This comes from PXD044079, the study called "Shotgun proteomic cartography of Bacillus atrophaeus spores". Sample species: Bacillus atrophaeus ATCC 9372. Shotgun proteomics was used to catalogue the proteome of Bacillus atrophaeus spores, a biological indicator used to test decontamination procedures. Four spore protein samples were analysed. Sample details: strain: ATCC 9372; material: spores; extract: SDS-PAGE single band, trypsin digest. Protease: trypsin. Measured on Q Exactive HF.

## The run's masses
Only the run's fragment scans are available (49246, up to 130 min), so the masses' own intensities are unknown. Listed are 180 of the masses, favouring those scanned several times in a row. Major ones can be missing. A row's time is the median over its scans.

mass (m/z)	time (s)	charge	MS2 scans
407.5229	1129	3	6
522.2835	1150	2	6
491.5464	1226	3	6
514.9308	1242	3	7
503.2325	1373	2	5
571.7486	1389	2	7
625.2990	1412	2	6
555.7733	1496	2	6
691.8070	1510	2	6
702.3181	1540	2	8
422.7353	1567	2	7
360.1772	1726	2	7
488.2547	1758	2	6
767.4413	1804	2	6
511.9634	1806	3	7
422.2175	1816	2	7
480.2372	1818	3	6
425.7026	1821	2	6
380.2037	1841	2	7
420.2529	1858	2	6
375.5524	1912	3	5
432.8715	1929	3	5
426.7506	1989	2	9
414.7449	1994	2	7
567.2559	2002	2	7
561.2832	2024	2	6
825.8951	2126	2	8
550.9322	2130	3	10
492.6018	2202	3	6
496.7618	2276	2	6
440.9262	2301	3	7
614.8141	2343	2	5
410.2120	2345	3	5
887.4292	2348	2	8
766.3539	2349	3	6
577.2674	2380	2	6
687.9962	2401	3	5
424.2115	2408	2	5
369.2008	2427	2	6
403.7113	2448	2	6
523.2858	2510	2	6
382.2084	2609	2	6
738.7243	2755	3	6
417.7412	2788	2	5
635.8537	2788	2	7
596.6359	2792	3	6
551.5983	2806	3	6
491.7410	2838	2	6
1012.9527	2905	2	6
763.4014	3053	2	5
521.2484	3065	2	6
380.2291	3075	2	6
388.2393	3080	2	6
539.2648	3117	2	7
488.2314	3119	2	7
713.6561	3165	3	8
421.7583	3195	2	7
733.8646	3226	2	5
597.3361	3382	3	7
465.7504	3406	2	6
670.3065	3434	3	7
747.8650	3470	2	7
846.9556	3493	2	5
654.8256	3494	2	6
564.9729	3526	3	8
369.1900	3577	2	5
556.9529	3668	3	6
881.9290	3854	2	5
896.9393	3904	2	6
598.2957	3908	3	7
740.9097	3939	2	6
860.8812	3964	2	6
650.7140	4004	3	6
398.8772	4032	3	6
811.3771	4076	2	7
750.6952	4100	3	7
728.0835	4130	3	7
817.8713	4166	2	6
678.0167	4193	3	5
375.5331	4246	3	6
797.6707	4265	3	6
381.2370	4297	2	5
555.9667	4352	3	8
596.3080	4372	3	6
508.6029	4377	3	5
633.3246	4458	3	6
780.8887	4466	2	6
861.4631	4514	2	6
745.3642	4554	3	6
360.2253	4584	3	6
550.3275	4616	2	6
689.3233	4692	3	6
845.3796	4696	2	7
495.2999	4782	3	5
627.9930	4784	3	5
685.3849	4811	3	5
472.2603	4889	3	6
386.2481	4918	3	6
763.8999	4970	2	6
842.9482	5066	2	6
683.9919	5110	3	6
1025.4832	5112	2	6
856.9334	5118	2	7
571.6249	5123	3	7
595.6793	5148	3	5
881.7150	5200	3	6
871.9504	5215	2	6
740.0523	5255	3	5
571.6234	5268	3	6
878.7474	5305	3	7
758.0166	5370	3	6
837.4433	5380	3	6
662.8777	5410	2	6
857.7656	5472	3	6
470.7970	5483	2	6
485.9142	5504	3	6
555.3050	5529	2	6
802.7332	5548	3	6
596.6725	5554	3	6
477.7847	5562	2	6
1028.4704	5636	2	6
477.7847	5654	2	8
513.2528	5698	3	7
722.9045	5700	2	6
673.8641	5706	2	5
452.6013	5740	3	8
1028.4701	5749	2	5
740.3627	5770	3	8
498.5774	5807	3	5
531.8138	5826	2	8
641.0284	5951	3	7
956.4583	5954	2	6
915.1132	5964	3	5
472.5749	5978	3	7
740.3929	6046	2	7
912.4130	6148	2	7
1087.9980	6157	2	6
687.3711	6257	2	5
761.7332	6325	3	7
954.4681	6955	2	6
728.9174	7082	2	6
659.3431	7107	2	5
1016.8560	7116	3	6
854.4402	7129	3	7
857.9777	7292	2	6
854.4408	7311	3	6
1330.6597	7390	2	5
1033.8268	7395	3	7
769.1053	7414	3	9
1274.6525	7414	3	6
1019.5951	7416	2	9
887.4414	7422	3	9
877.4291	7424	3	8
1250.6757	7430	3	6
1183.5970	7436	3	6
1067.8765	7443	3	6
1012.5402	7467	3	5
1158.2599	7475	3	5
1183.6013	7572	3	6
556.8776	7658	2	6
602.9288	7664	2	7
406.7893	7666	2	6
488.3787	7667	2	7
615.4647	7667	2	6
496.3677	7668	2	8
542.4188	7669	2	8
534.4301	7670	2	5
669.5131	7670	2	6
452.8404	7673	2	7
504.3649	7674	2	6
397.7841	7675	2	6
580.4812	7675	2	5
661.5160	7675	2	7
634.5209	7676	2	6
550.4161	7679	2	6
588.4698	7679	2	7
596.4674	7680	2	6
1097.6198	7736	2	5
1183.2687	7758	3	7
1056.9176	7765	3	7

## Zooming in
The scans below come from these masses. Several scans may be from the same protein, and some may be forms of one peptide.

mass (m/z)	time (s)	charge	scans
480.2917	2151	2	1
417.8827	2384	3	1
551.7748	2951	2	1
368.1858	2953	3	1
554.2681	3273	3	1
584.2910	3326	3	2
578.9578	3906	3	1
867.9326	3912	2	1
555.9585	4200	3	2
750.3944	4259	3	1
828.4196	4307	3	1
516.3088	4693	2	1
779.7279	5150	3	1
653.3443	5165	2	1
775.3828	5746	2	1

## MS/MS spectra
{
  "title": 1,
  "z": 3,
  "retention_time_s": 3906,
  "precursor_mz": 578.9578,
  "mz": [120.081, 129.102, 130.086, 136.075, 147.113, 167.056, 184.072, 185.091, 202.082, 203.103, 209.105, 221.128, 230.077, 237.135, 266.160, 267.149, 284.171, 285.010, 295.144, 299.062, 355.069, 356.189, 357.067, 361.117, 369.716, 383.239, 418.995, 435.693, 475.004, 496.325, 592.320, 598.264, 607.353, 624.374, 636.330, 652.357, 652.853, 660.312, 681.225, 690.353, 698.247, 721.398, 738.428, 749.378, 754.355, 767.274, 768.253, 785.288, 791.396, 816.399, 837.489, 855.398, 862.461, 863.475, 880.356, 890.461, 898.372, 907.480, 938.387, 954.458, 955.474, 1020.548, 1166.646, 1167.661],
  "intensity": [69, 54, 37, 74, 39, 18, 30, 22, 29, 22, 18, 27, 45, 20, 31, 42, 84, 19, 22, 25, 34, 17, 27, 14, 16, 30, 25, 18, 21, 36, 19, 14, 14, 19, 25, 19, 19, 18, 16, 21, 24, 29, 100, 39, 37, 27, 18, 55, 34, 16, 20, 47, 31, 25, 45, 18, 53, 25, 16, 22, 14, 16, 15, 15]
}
Possible identities:
1. NDMAHESLVNQLVHK 99%
Protein: Pseudouridine synthase (BATR1942_05525, A0ABM5LW04)
Fragment annotation: [(738.428, "y6"), (284.171, "y2"), (785.288, "b7"), (129.102, "y1-H2O"), (898.372, "b8"), (880.356, "b8-H2O"), (230.077, "b2"), (147.113, "y1"), (130.086, "y1-NH3"), (496.325, "y4"), (266.160, "y2-H2O"), (383.239, "y3"), (721.398, "y6-NH3"), (202.082, "a2"), (767.274, "b7-H2O"), (698.247, "b6"), (837.489, "y7"), (237.135, "int VH"), (624.374, "y5"), (652.853, "y11(2+)+i"), (652.357, "y11(2+)"), (209.105, "int AH"), (768.253, "b7-NH3"), (356.189, "int NQL"), (681.225, "b6-NH3"), (369.716, "y6(2+)"), (1166.646, "y10"), (607.353, "y5-NH3"), (361.117, "b3")]

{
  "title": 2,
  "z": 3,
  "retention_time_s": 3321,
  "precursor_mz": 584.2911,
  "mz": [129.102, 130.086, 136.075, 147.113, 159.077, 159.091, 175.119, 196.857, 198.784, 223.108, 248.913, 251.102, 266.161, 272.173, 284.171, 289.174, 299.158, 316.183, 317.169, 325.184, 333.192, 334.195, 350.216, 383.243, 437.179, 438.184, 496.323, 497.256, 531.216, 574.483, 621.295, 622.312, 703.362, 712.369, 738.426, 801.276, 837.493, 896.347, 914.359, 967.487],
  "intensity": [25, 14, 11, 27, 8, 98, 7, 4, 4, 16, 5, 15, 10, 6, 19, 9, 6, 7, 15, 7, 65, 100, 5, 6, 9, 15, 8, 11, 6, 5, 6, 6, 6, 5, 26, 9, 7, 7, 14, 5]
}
Compared with scan 1, the neutral mass is about 16.00 Da heavier. The peaks in common include scan 1's y1, y2, y3, y4, y6 and y7. Moved by the same mass: that scan's b7 to 801.276, b8 to 914.359.
Possible identities:
1. NDM[+15.9949]AHESLVNQLVHK 99%
Protein: Pseudouridine synthase (BATR1942_05525, A0ABM5LW04)
Fragment annotation: [(147.113, "y1"), (738.426, "y6"), (129.102, "y1-H2O"), (284.171, "y2"), (130.086, "y1-NH3"), (914.359, "b8"), (266.161, "y2-H2O"), (801.276, "b7"), (496.323, "y4"), (896.347, "b8-H2O"), (837.493, "y7"), (383.243, "y3"), (350.216, "int LVH")]

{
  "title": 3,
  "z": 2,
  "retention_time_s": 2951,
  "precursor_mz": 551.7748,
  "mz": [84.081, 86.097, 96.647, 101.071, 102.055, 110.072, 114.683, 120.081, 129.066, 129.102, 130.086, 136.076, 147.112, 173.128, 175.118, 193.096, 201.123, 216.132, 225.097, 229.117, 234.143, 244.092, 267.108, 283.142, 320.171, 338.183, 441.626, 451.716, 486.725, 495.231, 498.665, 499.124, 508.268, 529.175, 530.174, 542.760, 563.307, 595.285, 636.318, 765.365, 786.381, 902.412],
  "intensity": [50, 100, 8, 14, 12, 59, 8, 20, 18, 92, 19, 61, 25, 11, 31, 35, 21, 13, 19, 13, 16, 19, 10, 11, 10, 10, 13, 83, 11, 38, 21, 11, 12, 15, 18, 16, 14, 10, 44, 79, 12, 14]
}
Possible identities:
1. LSHEQWFR 99%
Protein: Oxidoreductase (BATR1942_20795, A0ABM5M4I1)
Fragment annotation: [(86.097, "immonium L/I"), (451.716, "y6(2+)"), (765.365, "y5"), (110.072, "immonium H"), (636.318, "y4"), (495.231, "y7(2+)"), (175.118, "y1"), (201.123, "b2"), (120.081, "immonium F"), (225.097, "int SH"), (542.760, "parent-H2O(2+)"), (902.412, "y6"), (101.071, "immonium Q"), (508.268, "y3"), (102.055, "immonium E"), (173.128, "a2"), (486.725, "y7-NH3(2+)"), (320.171, "b3-H2O"), (267.108, "int HE"), (595.285, "b5"), (338.183, "b3")]

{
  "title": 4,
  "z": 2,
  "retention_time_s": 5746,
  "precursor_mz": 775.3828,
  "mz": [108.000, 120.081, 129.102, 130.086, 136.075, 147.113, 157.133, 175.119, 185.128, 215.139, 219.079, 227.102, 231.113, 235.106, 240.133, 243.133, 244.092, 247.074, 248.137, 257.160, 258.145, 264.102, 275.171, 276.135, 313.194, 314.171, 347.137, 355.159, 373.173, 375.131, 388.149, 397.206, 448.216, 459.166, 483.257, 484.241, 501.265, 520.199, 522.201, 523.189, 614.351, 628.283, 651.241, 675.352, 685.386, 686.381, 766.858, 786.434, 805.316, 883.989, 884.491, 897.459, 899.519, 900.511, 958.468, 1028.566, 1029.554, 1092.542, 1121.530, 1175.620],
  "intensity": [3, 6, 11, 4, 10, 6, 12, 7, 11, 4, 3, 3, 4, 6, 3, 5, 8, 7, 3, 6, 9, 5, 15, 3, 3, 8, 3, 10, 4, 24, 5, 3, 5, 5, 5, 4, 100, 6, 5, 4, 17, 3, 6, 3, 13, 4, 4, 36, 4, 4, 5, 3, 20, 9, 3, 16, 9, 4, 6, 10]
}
Possible identities:
1. MDQFEITALPEQK 99%
Protein: Pseudouridine synthase (BATR1942_05525, A0ABM5LW04)
Fragment annotation: [(501.265, "y4"), (786.434, "y7"), (375.131, "b3"), (899.519, "y8"), (614.351, "y5"), (1028.566, "y9"), (275.171, "y2"), (685.386, "y6"), (157.133, "int AL-CO"), (185.128, "int AL"), (129.102, "y1-H2O"), (355.159, "int PEQ"), (1175.620, "y10"), (258.145, "y2-NH3"), (244.092, "int DQ"), (247.074, "b2"), (257.160, "y2-H2O"), (651.241, "b5"), (120.081, "immonium F"), (520.199, "int DQFE"), (147.113, "y1"), (522.201, "b4"), (243.133, "int EI"), (483.257, "y4-H2O"), (484.241, "y4-NH3"), (130.086, "y1-NH3"), (215.139, "int IT"), (347.137, "a3"), (227.102, "int PE"), (248.137, "int QF-CO"), (276.135, "int QF"), (219.079, "a2")]

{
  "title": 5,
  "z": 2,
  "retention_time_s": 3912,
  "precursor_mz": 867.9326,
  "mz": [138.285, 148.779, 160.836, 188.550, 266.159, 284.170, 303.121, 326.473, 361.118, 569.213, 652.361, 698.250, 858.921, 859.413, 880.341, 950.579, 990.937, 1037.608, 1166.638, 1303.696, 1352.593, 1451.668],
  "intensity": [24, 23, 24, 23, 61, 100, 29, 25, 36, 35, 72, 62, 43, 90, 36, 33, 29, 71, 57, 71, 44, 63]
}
The same neutral mass as scan 1, in a different charge state and at about the same time. Shared peaks include scan 1's b3, b6, y2, y10 and y11(2+).
Possible identities:
1. NDMAHESLVNQLVHK 90%
Protein: Pseudouridine synthase (BATR1942_05525, A0ABM5LW04)
Fragment annotation: [(284.170, "y2"), (859.413, "parent-NH3(2+)"), (652.361, "y11(2+)"), (1303.696, "y11"), (1037.608, "y9"), (1451.668, "b13"), (698.250, "b6"), (266.159, "y2-H2O"), (1166.638, "y10"), (858.921, "parent-H2O(2+)"), (361.118, "b3"), (569.213, "b5"), (950.579, "y8")]

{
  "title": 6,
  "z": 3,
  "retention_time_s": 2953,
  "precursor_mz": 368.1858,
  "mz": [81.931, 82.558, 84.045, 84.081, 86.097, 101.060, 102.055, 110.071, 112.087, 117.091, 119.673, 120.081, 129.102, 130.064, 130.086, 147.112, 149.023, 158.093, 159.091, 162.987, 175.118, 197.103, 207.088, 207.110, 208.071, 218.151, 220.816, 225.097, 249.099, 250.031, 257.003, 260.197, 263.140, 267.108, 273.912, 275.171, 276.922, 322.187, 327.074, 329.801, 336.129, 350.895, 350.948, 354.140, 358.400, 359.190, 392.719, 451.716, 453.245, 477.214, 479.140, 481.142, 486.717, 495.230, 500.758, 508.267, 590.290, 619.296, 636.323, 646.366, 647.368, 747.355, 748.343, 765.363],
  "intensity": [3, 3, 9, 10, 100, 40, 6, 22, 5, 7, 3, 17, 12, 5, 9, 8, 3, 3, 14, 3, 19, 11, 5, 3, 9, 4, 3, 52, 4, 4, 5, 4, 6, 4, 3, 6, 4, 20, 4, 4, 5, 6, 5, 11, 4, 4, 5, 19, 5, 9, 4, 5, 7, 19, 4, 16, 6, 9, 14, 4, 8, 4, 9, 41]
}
The same neutral mass as scan 3, in a different charge state and at about the same time. Shared peaks include that scan's y1, y3, y4, y5, y6(2+) and y7(2+).
Possible identities:
1. LSHEQWFR 99%
Protein: Oxidoreductase (BATR1942_20795, A0ABM5M4I1)
Fragment annotation: [(86.097, "immonium L/I"), (225.097, "int SH"), (765.363, "y5"), (110.071, "immonium H"), (322.187, "y2"), (451.716, "y6(2+)"), (495.230, "y7(2+)"), (175.118, "y1"), (120.081, "immonium F"), (508.267, "y3"), (636.323, "y4"), (159.091, "immonium W"), (354.140, "int SHE"), (197.103, "int SH-CO"), (84.045, "immonium E-H2O"), (619.296, "y4-NH3"), (748.343, "y5-NH3"), (486.717, "y7-NH3(2+)"), (102.055, "immonium E"), (207.088, "int SH-H2O"), (112.087, "immonium R-NH3"), (336.129, "int SHE-H2O"), (267.108, "int HE"), (249.099, "int HE-H2O"), (747.355, "y5-H2O"), (158.093, "y1-NH3")]

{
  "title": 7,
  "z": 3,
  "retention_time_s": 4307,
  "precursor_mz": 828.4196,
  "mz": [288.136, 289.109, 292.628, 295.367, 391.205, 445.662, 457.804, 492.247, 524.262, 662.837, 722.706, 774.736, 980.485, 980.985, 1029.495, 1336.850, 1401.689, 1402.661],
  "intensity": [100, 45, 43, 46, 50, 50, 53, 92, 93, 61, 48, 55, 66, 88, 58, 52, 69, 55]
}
Possible identities:
1. GMVVHPAPGHVTGTLVNGLMAHC[+57.0215]K 60%
Protein: Pseudouridine synthase (BATR1942_05525, A0ABM5LW04), if the peptide is right
Fragment annotation: [(288.136, "b3"), (524.262, "b5"), (492.247, "b10(2+)"), (980.985, "y19(2+)+i"), (1401.689, "y13"), (980.485, "y19(2+)"), (1029.495, "y9"), (391.205, "int PGHV")]

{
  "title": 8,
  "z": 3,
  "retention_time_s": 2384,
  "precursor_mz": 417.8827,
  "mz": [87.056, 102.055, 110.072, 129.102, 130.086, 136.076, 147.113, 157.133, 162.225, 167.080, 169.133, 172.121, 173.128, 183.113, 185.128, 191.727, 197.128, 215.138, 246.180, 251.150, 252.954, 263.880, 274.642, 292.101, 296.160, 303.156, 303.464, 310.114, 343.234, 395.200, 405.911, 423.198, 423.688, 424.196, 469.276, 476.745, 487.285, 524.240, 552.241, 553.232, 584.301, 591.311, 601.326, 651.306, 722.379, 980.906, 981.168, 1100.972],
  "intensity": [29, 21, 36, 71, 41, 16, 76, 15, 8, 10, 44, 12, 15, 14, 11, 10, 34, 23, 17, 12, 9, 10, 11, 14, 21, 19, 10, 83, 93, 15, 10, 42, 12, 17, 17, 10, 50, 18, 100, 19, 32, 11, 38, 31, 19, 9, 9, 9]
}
Possible identities:
1. DGHIEVNGSPVK 99%
Protein: Pseudouridine synthase (BATR1942_05525, A0ABM5LW04)
Fragment annotation: [(552.241, "b5"), (343.234, "y3"), (310.114, "b3"), (147.113, "y1"), (129.102, "y1-H2O"), (487.285, "y5"), (169.133, "int PV-CO"), (423.198, "b4"), (130.086, "y1-NH3"), (601.326, "y6"), (110.072, "immonium H"), (197.128, "int PV"), (584.301, "y6-NH3"), (651.306, "b6"), (87.056, "immonium N"), (102.055, "immonium E"), (469.276, "y5-H2O"), (246.180, "y2"), (395.200, "a4"), (292.101, "b3-H2O"), (172.121, "y3(2+)"), (251.150, "int HI")]

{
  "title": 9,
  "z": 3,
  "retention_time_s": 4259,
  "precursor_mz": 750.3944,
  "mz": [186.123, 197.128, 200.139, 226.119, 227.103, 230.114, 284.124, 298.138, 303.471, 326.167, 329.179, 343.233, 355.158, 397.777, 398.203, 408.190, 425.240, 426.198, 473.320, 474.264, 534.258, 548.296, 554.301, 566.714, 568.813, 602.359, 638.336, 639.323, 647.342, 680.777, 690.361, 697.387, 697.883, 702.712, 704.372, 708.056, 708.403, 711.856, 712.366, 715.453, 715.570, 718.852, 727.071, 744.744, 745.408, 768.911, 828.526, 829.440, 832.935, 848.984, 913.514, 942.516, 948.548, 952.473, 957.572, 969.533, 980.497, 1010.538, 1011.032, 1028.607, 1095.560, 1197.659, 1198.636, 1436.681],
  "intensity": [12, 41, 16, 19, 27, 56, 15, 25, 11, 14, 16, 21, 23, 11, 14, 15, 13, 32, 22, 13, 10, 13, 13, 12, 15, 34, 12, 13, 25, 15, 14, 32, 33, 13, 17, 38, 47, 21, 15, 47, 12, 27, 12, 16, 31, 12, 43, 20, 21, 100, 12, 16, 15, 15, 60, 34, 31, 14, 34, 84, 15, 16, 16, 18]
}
Possible identities:
1. TQVQQWVKDGHIEVNGSPVK 90%
Protein: Pseudouridine synthase (BATR1942_05525, A0ABM5LW04)
Fragment annotation: [(230.114, "b2"), (832.935, "y15(2+)"), (343.233, "y3"), (829.440, "y8"), (329.179, "b3"), (942.516, "y9"), (1095.560, "b9-H2O"), (952.473, "y17-NH3(2+)"), (568.813, "y11(2+)"), (690.361, "y13(2+)"), (1010.538, "y18(2+)")]

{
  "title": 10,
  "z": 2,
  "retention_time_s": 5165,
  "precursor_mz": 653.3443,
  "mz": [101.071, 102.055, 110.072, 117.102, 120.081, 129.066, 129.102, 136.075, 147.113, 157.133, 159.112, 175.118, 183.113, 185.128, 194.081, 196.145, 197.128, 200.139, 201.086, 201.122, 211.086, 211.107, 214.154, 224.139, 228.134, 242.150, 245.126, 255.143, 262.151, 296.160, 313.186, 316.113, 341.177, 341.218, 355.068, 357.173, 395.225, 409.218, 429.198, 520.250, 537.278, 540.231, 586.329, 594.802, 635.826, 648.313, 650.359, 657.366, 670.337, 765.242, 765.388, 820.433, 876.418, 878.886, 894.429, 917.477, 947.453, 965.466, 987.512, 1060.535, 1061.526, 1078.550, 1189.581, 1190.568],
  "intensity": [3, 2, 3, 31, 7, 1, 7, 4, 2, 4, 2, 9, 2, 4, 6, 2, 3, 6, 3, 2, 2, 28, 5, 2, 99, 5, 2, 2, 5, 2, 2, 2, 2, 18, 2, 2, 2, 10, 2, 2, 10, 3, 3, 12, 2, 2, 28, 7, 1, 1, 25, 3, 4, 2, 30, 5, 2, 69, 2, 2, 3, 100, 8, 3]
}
Possible identities:
1. VQLAEDLQFSR 99%
Protein: Oxidoreductase (BATR1942_20795, A0ABM5M4I1)
Fragment annotation: [(1078.550, "y9"), (228.134, "b2"), (965.466, "y8"), (894.429, "y7"), (211.107, "b2-NH3"), (650.359, "y5"), (765.388, "y6"), (341.218, "b3"), (594.802, "y10-H2O(2+)"), (537.278, "y4"), (409.218, "y3"), (175.118, "y1"), (1189.581, "y10-NH3"), (120.081, "immonium F"), (200.139, "a2"), (262.151, "y2"), (242.150, "int QL"), (214.154, "int QL-CO"), (185.128, "int LA"), (876.418, "y7-H2O"), (157.133, "int LA-CO"), (1061.526, "y9-NH3"), (101.071, "immonium Q"), (201.086, "int AE"), (429.198, "int LAED"), (1060.535, "y9-H2O"), (313.186, "int QLA"), (947.453, "y8-H2O"), (316.113, "int AED"), (520.250, "y4-NH3"), (245.126, "y2-NH3"), (357.173, "int DLQ"), (102.055, "immonium E"), (395.225, "b4-NH3")]

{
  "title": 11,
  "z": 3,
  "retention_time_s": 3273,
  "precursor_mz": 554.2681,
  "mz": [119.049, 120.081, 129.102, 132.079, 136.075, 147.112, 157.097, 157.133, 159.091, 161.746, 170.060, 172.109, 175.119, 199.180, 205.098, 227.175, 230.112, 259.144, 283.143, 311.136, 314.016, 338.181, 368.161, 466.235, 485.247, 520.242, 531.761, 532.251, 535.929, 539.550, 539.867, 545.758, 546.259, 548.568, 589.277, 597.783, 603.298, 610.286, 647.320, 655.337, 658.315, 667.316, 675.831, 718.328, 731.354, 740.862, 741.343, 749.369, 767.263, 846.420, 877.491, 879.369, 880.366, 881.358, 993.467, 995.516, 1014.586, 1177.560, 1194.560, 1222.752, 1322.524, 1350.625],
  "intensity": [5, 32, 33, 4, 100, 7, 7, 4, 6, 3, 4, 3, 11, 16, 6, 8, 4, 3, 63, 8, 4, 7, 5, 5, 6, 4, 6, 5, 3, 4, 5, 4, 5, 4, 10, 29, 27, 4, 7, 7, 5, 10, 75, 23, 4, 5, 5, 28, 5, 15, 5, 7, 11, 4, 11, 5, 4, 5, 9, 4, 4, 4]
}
Possible identities:
1. YFGVSNFKDHQYR 99%
Protein: Oxidoreductase (BATR1942_20795, A0ABM5M4I1)
Fragment annotation: [(136.075, "immonium Y"), (675.831, "y11(2+)"), (283.143, "a2"), (129.102, "int GV-CO"), (120.081, "immonium F"), (597.783, "y9(2+)"), (749.369, "y12(2+)"), (603.298, "y4"), (718.328, "y5"), (846.420, "y6"), (175.119, "y1"), (667.316, "y11-NH3(2+)"), (589.277, "b10-H2O(2+)"), (1194.560, "y9"), (311.136, "b2"), (338.181, "y2"), (157.097, "int GV"), (647.320, "y10(2+)"), (205.098, "int FG"), (466.235, "y3"), (368.161, "b3"), (545.758, "y8-NH3(2+)")]

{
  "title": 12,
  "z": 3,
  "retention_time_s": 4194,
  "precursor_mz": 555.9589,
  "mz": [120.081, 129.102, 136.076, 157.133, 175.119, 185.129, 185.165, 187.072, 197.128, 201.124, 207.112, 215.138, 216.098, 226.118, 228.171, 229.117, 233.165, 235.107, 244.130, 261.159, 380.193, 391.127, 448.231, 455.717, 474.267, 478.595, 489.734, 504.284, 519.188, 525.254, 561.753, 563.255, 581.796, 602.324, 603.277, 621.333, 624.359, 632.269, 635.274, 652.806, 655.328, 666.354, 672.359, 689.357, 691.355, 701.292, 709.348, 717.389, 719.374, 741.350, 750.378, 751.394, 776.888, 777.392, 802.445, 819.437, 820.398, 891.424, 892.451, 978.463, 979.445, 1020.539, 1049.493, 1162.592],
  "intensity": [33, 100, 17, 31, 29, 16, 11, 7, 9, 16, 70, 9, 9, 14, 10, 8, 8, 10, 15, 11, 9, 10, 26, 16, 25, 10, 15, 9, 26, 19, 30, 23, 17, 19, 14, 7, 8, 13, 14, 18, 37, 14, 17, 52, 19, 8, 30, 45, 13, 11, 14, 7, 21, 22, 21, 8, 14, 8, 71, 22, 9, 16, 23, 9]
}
Possible identities:
1. IDKFLASAEKDWSR 99%
Protein: Pseudouridine synthase (BATR1942_05525, A0ABM5LW04)
Fragment annotation: [(655.328, "y11(2+)"), (120.081, "immonium F"), (175.119, "y1"), (448.231, "y3"), (563.255, "y4"), (1049.493, "y9"), (777.392, "y13(2+)+i"), (978.463, "y8"), (776.888, "y13(2+)"), (691.355, "y5"), (525.254, "y9(2+)"), (581.796, "y10(2+)"), (201.124, "a2"), (244.130, "b4-NH3(2+)"), (489.734, "y8(2+)"), (820.398, "y6"), (719.374, "y12(2+)"), (504.284, "b4"), (1162.592, "y10"), (891.424, "y7"), (229.117, "b2")]
Likely also present: IHEIAGEPFNINSPK (3+), giving b3 380.193, b6 621.333, b7 750.378, y7 819.437

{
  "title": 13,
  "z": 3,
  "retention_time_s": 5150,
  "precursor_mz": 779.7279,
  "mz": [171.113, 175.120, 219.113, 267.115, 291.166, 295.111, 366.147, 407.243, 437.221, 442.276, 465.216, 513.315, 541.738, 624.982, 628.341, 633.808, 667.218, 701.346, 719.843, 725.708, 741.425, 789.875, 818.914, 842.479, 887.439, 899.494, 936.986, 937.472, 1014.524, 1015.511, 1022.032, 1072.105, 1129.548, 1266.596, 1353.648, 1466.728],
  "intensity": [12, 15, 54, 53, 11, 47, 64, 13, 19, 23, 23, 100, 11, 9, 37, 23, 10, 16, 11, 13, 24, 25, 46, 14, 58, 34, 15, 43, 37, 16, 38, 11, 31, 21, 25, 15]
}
Possible identities:
1. YMAVVHGIISHDDGTIDAPIGR 99%
Protein: Pseudouridine synthase (BATR1942_05525, A0ABM5LW04)
Fragment annotation: [(513.315, "y5"), (366.147, "b3"), (887.439, "y17(2+)"), (267.115, "a2"), (295.111, "b2"), (818.914, "y16(2+)"), (1022.032, "y20(2+)"), (628.341, "y6"), (1014.524, "y10"), (899.494, "y9"), (1129.548, "y11"), (789.875, "b15-H2O(2+)"), (1353.648, "y13"), (741.425, "y7"), (442.276, "y4"), (633.808, "y12(2+)"), (465.216, "b4"), (1266.596, "y12"), (437.221, "a4"), (701.346, "b6"), (1466.728, "y14"), (936.986, "y18(2+)"), (175.120, "y1"), (842.479, "y8"), (407.243, "int AVVH"), (171.113, "int AV"), (719.843, "b13(2+)")]

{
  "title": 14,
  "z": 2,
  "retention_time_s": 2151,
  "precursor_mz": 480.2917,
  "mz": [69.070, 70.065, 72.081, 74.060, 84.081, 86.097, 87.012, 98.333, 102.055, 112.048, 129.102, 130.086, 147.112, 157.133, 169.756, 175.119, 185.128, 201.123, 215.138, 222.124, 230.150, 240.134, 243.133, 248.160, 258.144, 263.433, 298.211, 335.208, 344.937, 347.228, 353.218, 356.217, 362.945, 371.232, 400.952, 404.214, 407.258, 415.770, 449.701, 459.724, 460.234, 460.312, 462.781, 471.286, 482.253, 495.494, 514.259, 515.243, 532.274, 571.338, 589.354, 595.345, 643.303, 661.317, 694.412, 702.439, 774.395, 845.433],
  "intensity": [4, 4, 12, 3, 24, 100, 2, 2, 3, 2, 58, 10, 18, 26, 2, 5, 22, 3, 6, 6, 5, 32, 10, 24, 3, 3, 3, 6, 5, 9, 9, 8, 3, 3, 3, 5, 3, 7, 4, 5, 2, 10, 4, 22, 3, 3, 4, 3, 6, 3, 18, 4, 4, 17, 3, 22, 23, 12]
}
Possible identities:
1. EKIELVTK 99%
Protein: Oxidoreductase (BATR1942_20795, A0ABM5M4I1)
Fragment annotation: [(86.097, "immonium L/I"), (129.102, "y1-H2O"), (240.134, "b2-H2O"), (248.160, "y2"), (84.081, "immonium K-NH3"), (702.439, "y6"), (471.286, "parent-H2O(2+)"), (147.112, "y1"), (589.354, "y5"), (72.081, "immonium V"), (130.086, "y1-NH3"), (243.133, "int IE"), (460.312, "y4"), (347.228, "y3"), (353.218, "b3-H2O"), (356.217, "int IEL"), (415.770, "y7(2+)"), (215.138, "int IE-CO"), (230.150, "a2"), (595.345, "b5-H2O"), (258.144, "b2"), (102.055, "a1"), (371.232, "b3"), (694.412, "b6-H2O"), (201.123, "int VT"), (571.338, "y5-H2O"), (74.060, "immonium T"), (407.258, "y7-NH3(2+)")]
Likely also present: IAIEQAGEK (2+), giving b2 185.128, b3 298.211, y4 404.214, y5 532.274, y6 661.317, y7 774.395, y8 845.433

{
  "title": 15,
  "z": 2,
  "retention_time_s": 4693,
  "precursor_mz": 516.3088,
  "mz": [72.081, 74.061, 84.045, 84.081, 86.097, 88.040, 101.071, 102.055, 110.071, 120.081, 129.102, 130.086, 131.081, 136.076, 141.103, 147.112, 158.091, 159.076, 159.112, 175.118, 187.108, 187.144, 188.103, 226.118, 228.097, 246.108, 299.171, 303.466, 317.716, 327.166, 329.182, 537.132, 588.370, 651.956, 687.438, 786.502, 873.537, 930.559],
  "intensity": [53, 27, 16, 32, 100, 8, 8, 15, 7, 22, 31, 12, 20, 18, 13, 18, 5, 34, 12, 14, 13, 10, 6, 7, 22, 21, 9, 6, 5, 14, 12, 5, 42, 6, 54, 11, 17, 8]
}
Possible identities:
1. TGSVVSQLLK 99%
Protein: Hydrolase (BATR1942_12780, A0ABM5M017)
Fragment annotation: [(86.097, "immonium L/I"), (687.438, "y6"), (72.081, "immonium V"), (588.370, "y5"), (159.076, "b2"), (84.081, "immonium K-NH3"), (129.102, "y1-H2O"), (74.061, "a1"), (228.097, "b3-H2O"), (246.108, "b3"), (131.081, "a2"), (147.112, "y1"), (873.537, "y8"), (84.045, "immonium Q-NH3"), (327.166, "b4-H2O"), (187.108, "int SV"), (159.112, "int SV-CO"), (130.086, "y1-NH3"), (329.182, "int SQL"), (786.502, "y7"), (930.559, "y9"), (101.071, "immonium Q")]

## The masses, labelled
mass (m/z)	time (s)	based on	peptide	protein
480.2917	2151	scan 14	EKIELVTK	Oxidoreductase (A0ABM5M4I1)
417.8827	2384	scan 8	DGHIEVNGSPVK	Pseudouridine synthase (A0ABM5LW04)
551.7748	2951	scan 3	LSHEQWFR	Oxidoreductase (A0ABM5M4I1)
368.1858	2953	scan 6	LSHEQWFR	Oxidoreductase (A0ABM5M4I1)
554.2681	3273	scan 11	YFGVSNFKDHQYR	Oxidoreductase (A0ABM5M4I1)
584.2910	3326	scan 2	NDM[+15.9949]AHESLVNQLVHK	Pseudouridine synthase (A0ABM5LW04)
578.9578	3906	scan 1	NDMAHESLVNQLVHK	Pseudouridine synthase (A0ABM5LW04)
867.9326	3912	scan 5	NDMAHESLVNQLVHK	Pseudouridine synthase (A0ABM5LW04)
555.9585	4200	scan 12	IDKFLASAEKDWSR	Pseudouridine synthase (A0ABM5LW04)
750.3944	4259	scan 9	TQVQQWVKDGHIEVNGSPVK	Pseudouridine synthase (A0ABM5LW04)
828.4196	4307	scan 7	GMVVHPAPGHVTGTLVNGLMAHC[+57.0215]K (uncertain)	Pseudouridine synthase (A0ABM5LW04), if the peptide is right
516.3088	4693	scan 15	TGSVVSQLLK	Hydrolase (A0ABM5M017)
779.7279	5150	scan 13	YMAVVHGIISHDDGTIDAPIGR	Pseudouridine synthase (A0ABM5LW04)
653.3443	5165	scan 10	VQLAEDLQFSR	Oxidoreductase (A0ABM5M4I1)
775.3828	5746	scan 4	MDQFEITALPEQK	Pseudouridine synthase (A0ABM5LW04)

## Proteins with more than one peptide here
- Scans 1, 2, 4, 5, 8, 9, 12 and 13: 6 peptides of Pseudouridine synthase (BATR1942_05525, A0ABM5LW04). These scans cover residues 1-13, 17-50, 150-164 and 170-191 of its 303 residues. Scan 7 may belong here too.
- Scans 3, 6, 10, 11 and 14: 4 peptides of Oxidoreductase (BATR1942_20795, A0ABM5M4I1). These scans cover residues 4-14, 74-81, 154-166 and 282-289 of its 300 residues.